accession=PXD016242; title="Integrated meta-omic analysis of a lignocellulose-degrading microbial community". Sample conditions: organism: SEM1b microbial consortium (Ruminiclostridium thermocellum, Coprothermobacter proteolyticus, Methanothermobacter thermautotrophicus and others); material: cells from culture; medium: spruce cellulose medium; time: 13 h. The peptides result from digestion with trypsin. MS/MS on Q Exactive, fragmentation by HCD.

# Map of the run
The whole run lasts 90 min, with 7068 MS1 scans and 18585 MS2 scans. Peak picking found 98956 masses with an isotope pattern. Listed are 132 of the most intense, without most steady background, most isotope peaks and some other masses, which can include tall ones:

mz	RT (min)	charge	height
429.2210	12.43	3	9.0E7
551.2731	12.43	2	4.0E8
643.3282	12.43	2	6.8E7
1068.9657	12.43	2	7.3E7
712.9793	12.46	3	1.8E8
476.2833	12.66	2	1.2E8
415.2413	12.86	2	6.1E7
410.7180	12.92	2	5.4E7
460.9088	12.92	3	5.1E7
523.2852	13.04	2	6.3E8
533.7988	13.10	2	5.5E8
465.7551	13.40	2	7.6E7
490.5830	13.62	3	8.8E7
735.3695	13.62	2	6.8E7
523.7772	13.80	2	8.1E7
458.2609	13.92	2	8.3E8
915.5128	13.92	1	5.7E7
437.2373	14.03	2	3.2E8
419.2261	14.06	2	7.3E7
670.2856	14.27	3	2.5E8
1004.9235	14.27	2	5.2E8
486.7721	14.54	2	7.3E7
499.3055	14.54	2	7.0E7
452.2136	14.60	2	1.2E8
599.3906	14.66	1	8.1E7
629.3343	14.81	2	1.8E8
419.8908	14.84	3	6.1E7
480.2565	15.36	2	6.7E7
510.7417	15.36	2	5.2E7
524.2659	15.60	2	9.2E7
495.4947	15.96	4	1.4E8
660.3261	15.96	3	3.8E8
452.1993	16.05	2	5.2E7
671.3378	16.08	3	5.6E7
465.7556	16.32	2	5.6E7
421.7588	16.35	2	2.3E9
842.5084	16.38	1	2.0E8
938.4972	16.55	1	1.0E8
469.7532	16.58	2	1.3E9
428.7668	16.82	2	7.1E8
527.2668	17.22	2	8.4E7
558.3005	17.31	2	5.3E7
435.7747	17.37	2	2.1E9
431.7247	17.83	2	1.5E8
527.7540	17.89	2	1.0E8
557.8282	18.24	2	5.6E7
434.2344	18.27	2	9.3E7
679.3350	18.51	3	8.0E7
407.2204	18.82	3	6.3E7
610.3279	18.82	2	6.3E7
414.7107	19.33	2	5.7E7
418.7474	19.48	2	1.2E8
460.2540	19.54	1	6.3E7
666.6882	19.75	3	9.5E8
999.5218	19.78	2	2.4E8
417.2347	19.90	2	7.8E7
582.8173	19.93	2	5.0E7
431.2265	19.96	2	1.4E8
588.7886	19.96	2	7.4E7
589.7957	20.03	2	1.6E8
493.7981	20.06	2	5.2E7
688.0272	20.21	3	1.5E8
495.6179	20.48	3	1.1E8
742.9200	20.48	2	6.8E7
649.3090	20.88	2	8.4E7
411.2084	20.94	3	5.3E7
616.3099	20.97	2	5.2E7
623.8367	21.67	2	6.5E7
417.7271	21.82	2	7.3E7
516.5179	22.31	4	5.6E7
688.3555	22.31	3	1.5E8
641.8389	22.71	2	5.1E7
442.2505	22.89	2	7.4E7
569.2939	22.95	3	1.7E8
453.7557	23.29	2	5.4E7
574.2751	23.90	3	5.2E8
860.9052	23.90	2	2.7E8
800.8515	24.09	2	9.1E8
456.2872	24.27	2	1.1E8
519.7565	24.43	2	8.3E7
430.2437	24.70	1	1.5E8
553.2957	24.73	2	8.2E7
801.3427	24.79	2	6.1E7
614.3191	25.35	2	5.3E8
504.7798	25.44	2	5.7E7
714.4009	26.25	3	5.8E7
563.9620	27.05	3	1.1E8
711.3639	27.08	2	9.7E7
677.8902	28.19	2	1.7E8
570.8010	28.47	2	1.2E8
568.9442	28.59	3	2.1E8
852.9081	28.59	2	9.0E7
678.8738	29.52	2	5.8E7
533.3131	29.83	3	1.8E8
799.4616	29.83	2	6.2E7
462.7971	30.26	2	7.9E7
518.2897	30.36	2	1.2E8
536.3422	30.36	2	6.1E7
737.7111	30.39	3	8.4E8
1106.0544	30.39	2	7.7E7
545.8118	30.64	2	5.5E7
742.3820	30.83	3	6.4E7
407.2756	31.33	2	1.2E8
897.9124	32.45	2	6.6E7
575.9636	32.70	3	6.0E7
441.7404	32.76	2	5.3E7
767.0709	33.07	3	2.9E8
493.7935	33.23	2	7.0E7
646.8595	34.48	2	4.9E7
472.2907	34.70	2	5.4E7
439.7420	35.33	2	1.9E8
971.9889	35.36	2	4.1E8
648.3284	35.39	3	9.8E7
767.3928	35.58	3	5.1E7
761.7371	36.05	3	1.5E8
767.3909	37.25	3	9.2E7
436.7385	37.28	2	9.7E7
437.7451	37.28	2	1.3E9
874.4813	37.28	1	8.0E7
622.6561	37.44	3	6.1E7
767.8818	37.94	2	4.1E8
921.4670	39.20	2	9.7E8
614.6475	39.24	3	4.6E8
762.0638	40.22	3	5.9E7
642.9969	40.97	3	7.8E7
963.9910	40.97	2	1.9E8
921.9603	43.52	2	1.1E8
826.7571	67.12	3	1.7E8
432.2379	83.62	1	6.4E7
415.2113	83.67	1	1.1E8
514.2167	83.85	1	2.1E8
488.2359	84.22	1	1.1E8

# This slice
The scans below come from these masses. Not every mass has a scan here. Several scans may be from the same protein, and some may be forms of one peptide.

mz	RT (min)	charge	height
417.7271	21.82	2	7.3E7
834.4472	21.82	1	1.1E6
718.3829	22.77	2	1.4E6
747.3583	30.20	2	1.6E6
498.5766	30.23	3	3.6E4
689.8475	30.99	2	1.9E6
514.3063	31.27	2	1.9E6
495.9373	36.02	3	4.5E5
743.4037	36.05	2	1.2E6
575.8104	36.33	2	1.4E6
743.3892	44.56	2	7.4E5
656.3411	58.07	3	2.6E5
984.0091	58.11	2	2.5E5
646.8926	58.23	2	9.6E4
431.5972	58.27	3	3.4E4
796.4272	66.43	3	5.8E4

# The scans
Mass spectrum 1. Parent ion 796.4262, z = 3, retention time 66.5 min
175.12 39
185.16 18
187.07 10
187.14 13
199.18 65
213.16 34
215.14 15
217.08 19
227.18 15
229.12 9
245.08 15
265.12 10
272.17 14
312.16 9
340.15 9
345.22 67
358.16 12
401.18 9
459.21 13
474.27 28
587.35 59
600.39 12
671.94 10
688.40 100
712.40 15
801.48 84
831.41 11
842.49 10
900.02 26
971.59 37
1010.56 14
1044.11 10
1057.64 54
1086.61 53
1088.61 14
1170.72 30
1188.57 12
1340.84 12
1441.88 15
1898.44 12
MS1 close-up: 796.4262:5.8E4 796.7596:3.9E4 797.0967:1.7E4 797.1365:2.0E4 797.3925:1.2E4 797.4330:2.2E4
Possible peptides:
1) LIASESETIDEIN[+0.9840]GLLTLEGLR [90%]
Protein: Type III pantothenate kinase (coaX, A3DIK9, Acetivibrio thermocellus)
Fragment assignments:
- y6, 688.40
- y7, 801.48
- y3, 345.22
- a2, 199.18
- y5, 587.35
- y10, 1086.61
- y1, 175.12
- y9, 971.59
- y4, 474.27
- int. SE, 217.08
- int. DE, 245.08
- int. TI, 215.14
- b2, 227.18
- int. ETID, 459.21
- int. TI-CO, 187.14
- int. IDE, 358.16
- b8, 831.41
- int. EG, 187.07
- int. ID, 229.12
- int. IDE-H2O, 340.15

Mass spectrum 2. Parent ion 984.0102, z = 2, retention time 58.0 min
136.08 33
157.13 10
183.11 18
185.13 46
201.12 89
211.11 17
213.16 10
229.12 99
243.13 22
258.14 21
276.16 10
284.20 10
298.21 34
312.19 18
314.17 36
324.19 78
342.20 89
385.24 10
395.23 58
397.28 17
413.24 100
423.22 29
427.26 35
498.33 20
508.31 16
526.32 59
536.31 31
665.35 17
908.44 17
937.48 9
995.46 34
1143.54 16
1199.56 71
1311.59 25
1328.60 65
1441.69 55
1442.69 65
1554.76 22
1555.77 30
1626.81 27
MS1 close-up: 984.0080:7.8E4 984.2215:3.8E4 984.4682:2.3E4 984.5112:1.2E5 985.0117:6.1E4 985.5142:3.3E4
Possible peptides:
1) EVLALIEGFSNEELFEK [99%]
Protein: ClbS/DfsB family four-helix bundle protein (Cthe_1466, A3DFG6, Acetivibrio thermocellus)
Fragment assignments:
- b4, 413.24
- b2, 229.12
- b3, 342.20
- a2, 201.12
- b3-H2O, 324.19
- y10, 1199.56
- y12 iso1, 1442.69
- y11, 1328.60
- b5, 526.32
- b4-H2O, 395.23
- y12, 1441.69
- int. LA, 185.13
- int. ALIE, 427.26
- int. LAL, 298.21
- y8, 995.46
- y4, 536.31
- y13 iso1, 1555.77
- y3, 423.22
- y13, 1554.76
- int. IE, 243.13
- y2-H2O, 258.14
- a5, 498.33
- y5, 665.35
- int. VLAL, 397.28
- b2-H2O, 211.11
- y7, 908.44
- b5-H2O, 508.31
- int. VL, 213.16
- y2, 276.16
- int. LA-CO, 157.13
- int. VLA, 284.20
- a4, 385.24

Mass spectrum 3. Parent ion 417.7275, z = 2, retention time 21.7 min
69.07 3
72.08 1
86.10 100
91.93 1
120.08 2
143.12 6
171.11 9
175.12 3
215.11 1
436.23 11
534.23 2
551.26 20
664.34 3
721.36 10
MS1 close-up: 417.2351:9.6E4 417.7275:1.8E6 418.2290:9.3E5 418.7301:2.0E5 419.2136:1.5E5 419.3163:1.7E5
Possible peptides:
1) LGIGGDFR [85%]
Protein: Aminopeptidase P family protein (HA285_02795, A0A7J4MVN9, Methanothermobacter thermautotrophicus)
Fragment assignments:
- L/I immonium, 86.10
- y5, 551.26
- y7, 721.36
- b2, 171.11
- a2, 143.12
- y6, 664.34
- y1, 175.12
- F immonium, 120.08
- y5-NH3, 534.23

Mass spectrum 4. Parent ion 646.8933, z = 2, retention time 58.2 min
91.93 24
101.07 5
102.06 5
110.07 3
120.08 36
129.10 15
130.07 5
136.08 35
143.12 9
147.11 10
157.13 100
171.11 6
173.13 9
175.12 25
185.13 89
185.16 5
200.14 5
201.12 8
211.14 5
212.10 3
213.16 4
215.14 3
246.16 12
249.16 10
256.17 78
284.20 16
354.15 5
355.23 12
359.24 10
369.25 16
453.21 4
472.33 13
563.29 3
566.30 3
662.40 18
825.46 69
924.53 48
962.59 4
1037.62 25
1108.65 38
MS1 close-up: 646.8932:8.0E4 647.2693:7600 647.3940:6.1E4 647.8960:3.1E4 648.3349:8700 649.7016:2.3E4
Possible peptides:
1) AIALVYW[+3.9949]LLAR [90%]
Protein: Small ribosomal subunit protein uS2 (rps2, O26150, Methanothermobacter thermautotrophicus)
Fragment assignments:
- a2, 157.13
- b2, 185.13
- b3, 256.17
- y6, 825.46
- y7, 924.53
- y9, 1108.65
- Y immonium, 136.08
- y1, 175.12
- y8, 1037.62
- y5, 662.40
- int. ALV, 284.20
- b4, 369.25
- y4, 472.33
- y2, 246.16
- y3, 359.24
- int. LV-CO, 185.16
- int. YW[+3.9949], 354.15
- int. VYW[+3.9949], 453.21
- int. LV, 213.16
- int. LVYW[+3.9949], 566.30

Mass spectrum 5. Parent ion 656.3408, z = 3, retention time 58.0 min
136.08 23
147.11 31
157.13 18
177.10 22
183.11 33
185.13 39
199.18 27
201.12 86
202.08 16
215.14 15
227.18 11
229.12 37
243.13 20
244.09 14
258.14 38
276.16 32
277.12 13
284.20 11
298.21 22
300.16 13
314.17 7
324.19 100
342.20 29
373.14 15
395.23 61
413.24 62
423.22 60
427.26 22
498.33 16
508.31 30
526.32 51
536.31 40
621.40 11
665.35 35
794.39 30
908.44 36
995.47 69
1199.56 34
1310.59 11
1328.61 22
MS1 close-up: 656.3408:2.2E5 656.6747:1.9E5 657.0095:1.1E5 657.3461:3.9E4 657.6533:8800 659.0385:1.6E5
The same neutral mass as scan 2, at another charge and at about the same time. Shared peaks include scan 2's y2, y3, y4, y5, y7, y8, y10 and y11.
Possible peptides:
1) EVLALIEGFSNEELFEK [99%]
Protein: ClbS/DfsB family four-helix bundle protein (Cthe_1466, A3DFG6, Acetivibrio thermocellus)
Fragment assignments:
- b3-H2O, 324.19
- a2, 201.12
- y8, 995.47
- b4, 413.24
- b4-H2O, 395.23
- y3, 423.22
- b5, 526.32
- y4, 536.31
- int. LA, 185.13
- y2-H2O, 258.14
- b2, 229.12
- y7, 908.44
- y5, 665.35
- y10, 1199.56
- y2, 276.16
- y1, 147.11
- y6, 794.39
- b5-H2O, 508.31
- b3, 342.20
- int. LI-CO, 199.18
- int. ALIE, 427.26
- int. LAL, 298.21
- y11, 1328.61
- int. IE, 243.13
- int. LA-CO, 157.13
- int. SN, 202.08
- a5, 498.33
- int. NEE, 373.14
- int. IE-CO, 215.14
- int. NE, 244.09
- int. IEG, 300.16
- int. FE, 277.12
- int. VLA, 284.20
- y11-H2O, 1310.59
- int. LI, 227.18
- b6-H2O, 621.40

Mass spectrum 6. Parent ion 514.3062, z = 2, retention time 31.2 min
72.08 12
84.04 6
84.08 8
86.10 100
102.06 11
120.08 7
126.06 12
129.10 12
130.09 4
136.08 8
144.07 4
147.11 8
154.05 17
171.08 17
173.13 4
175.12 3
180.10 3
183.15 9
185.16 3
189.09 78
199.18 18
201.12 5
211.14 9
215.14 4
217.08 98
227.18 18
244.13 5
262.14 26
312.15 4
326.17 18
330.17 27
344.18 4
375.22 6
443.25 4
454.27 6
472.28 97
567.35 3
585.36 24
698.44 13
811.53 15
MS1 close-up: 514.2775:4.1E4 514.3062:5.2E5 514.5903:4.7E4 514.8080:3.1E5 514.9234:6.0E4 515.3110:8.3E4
Possible peptides:
1) SELLIPLDK [99%]
Protein: Small ribosomal subunit protein uS2 (rps2, O26150, Methanothermobacter thermautotrophicus)
Fragment assignments:
- L/I immonium, 86.10
- b2, 217.08
- y4, 472.28
- a2, 189.09
- b3, 330.17
- y2, 262.14
- y5, 585.36
- int. LL, 227.18
- int. LL-CO, 199.18
- int. PLD, 326.17
- y7, 811.53
- y6, 698.44
- y1-H2O, 129.10
- E immonium, 102.06
- int. IP-CO, 183.15
- int. IP, 211.14
- y1, 147.11
- K-NH3 immonium, 84.08
- E-H2O immonium, 84.04
- y3, 375.22
- y4-H2O, 454.27
- y2-H2O, 244.13
- y1-NH3, 130.09
- b4, 443.25
- b3-H2O, 312.15
- y5-H2O, 567.35

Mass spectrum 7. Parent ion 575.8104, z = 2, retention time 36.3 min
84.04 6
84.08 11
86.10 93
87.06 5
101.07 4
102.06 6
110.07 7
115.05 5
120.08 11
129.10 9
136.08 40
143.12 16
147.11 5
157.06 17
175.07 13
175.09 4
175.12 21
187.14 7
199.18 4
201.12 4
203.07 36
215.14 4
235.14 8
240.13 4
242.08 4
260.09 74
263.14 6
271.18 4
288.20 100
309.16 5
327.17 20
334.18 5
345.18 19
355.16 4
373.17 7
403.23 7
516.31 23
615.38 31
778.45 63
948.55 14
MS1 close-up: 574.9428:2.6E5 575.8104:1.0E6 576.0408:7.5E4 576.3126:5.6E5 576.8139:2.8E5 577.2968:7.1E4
Possible peptides:
1) SDGLYVLDIR [99%]
Protein: Small ribosomal subunit protein uS2 (rps2, O26150, Methanothermobacter thermautotrophicus)
Fragment assignments:
- y2, 288.20
- L/I immonium, 86.10
- b3, 260.09
- y6, 778.45
- Y immonium, 136.08
- b2, 203.07
- y5, 615.38
- y4, 516.31
- y1, 175.12
- a4, 345.18
- y8, 948.55
- a2, 175.07
- int. YV-CO, 235.14
- b4, 373.17
- y3, 403.23
- int. YV, 263.14
- int. GLY, 334.18
- y2-NH3, 271.18
- b4-H2O, 355.16
- b3-H2O, 242.08

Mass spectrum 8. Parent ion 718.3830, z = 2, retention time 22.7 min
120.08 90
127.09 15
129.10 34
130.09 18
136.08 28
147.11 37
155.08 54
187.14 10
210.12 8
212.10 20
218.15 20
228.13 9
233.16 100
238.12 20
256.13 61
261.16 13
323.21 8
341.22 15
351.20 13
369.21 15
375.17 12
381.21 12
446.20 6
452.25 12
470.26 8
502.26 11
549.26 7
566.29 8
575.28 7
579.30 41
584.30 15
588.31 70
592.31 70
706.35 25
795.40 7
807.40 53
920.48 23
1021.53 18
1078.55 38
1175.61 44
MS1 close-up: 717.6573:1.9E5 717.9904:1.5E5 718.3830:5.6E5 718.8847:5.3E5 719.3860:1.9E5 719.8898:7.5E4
Possible peptides:
1) FIPGTLTNPNYAK [99%]
Protein: Small ribosomal subunit protein uS2 (rps2, O26150, Methanothermobacter thermautotrophicus)
Fragment assignments:
- a2, 233.16
- F immonium, 120.08
- y11^2+, 588.31
- y5, 592.31
- int. PGT, 256.13
- int. PG, 155.08
- y7, 807.40
- y11, 1175.61
- y11-H2O^2+, 579.30
- y10, 1078.55
- y1, 147.11
- y1-H2O, 129.10
- Y immonium, 136.08
- y6, 706.35
- y8, 920.48
- y2, 218.15
- int. NP, 212.10
- int. PGT-H2O, 238.12
- y9, 1021.53
- y1-NH3, 130.09
- int. PG-CO, 127.09
- int. IPGT, 369.21
- int. PGTLTN, 584.30
- b2, 261.16
- int. PNY, 375.17
- y3, 381.21
- y9-H2O^2+, 502.26
- int. PGTLT, 470.26
- y5-NH3, 575.28
- int. PNYA, 446.20

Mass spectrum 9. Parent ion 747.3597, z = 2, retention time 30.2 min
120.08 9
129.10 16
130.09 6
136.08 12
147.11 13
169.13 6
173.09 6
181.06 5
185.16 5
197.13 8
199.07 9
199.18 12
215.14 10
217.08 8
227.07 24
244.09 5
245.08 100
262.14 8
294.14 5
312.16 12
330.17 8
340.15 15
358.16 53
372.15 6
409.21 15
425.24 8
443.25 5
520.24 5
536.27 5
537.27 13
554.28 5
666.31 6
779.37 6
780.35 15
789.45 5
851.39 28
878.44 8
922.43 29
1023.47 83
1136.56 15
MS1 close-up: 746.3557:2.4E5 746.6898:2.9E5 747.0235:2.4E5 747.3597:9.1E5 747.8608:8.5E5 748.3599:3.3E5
Possible peptides:
1) EDLITAANEQFDK [99%]
Protein: ClbS/DfsB family four-helix bundle protein (Cthe_1466, A3DFG6, Acetivibrio thermocellus)
Fragment assignments:
- b2, 245.08
- y9, 1023.47
- b3, 358.16
- y8, 922.43
- y7, 851.39
- b2-H2O, 227.07
- y1-H2O, 129.10
- y3, 409.21
- y6, 780.35
- b3-H2O, 340.15
- y10, 1136.56
- y1, 147.11
- y4, 537.27
- int. IT, 215.14
- F immonium, 120.08
- y2, 262.14
- a2, 217.08
- a3, 330.17
- int. IT-H2O, 197.13
- y1-NH3, 130.09
- int. TA, 173.09
- int. NEQ, 372.15
- y5, 666.31
- y4-NH3, 520.24
- int. NE, 244.09
- int. DLIT, 443.25
- b5-H2O, 554.28

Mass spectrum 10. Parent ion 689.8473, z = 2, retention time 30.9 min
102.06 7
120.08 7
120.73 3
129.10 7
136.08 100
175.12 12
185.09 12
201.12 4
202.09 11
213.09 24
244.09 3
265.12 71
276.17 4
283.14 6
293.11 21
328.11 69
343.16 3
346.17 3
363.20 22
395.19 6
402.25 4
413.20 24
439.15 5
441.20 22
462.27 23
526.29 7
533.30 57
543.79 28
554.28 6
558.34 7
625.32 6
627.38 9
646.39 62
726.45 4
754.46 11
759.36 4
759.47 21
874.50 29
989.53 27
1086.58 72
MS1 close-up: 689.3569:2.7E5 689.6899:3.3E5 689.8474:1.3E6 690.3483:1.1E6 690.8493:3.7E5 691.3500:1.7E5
Possible peptides:
1) YEPDDILAVSTR [99%]
Protein: Small ribosomal subunit protein uS2 (rps2, O26150, Methanothermobacter thermautotrophicus)
Fragment assignments:
- Y immonium, 136.08
- y10, 1086.58
- a2, 265.12
- int. PDD, 328.11
- y6, 646.39
- y5, 533.30
- y8, 874.50
- y10^2+, 543.79
- y9, 989.53
- int. PD, 213.09
- y4, 462.27
- y3, 363.20
- int. PDDI, 441.20
- y7, 759.47
- b2, 293.11
- int. PD-CO, 185.09
- y1, 175.12
- E immonium, 102.06
- int. PDDIL, 554.28
- int. PDDILA, 625.32
- y2, 276.17
- y3-NH3, 346.17
Probable co-eluting peptide: DADKLTDPNLNDPVGVGLGR, 3+, precursor 689.36. Ions: y4 402.25, y6 558.34, y8 754.46, b7 759.36

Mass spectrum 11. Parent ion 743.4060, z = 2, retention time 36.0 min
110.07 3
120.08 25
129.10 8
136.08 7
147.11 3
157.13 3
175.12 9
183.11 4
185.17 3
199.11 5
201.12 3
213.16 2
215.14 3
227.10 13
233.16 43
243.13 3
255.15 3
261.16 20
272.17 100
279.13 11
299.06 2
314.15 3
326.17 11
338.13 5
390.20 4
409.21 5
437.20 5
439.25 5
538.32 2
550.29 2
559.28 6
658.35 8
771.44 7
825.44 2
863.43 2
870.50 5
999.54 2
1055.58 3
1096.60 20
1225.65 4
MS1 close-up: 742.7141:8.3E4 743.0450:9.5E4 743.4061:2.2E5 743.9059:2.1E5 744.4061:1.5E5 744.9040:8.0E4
Possible peptides:
1) FIEPEVLVATDPR [99%]
Protein: Small ribosomal subunit protein uS2 (rps2, O26150, Methanothermobacter thermautotrophicus)
Fragment assignments:
- y2, 272.17
- a2, 233.16
- F immonium, 120.08
- y10, 1096.60
- b2, 261.16
- int. EP, 227.10
- int. PEV, 326.17
- y1, 175.12
- y6, 658.35
- y7, 771.44
- y5, 559.28
- int. EP-CO, 199.11
- int. PEVL, 439.25
- y8, 870.50
- y11, 1225.65
- b3, 390.20
- y2-NH3, 255.15
- int. IE-CO, 215.14
- int. IE, 243.13
- int. VL-CO, 185.17
- int. PEVLV, 538.32
- y9, 999.54
- int. VL, 213.16

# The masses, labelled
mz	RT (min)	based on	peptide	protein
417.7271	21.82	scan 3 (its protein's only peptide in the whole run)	LGIGGDFR	Aminopeptidase P family protein (A0A7J4MVN9) (rests on one peptide)
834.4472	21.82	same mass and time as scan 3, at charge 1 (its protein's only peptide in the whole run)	LGIGGDFR	Aminopeptidase P family protein (A0A7J4MVN9) (rests on one peptide)
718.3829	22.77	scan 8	FIPGTLTNPNYAK	rps2
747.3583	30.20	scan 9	EDLITAANEQFDK	ClbS/DfsB family four-helix bundle protein (A3DFG6)
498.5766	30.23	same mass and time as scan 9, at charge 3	EDLITAANEQFDK	ClbS/DfsB family four-helix bundle protein (A3DFG6)
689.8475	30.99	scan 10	YEPDDILAVSTR	rps2
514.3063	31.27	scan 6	SELLIPLDK	rps2
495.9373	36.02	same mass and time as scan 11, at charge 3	FIEPEVLVATDPR	rps2
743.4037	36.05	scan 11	FIEPEVLVATDPR	rps2
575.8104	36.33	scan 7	SDGLYVLDIR	rps2
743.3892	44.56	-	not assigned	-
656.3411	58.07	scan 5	EVLALIEGFSNEELFEK	ClbS/DfsB family four-helix bundle protein (A3DFG6)
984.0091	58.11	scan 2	EVLALIEGFSNEELFEK	ClbS/DfsB family four-helix bundle protein (A3DFG6)
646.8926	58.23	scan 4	AIALVYW[+3.9949]LLAR	rps2
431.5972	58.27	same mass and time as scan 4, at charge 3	AIALVYW[+3.9949]LLAR	rps2
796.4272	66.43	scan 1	LIASESETIDEIN[+0.9840]GLLTLEGLR	coaX

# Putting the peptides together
- Scans 2, 5 and 9: 2 peptides of ClbS/DfsB family four-helix bundle protein (Cthe_1466, A3DFG6, Acetivibrio thermocellus). These scans cover residues 8-20 and 124-140 of its 181 residues.
- Scans 4, 6, 7, 8, 10 and 11: 6 peptides of Small ribosomal subunit protein uS2 (rps2, O26150, Methanothermobacter thermautotrophicus). These scans cover residues 2-10, 36-45, 61-72, 95-120 and 162-172 of its 198 residues.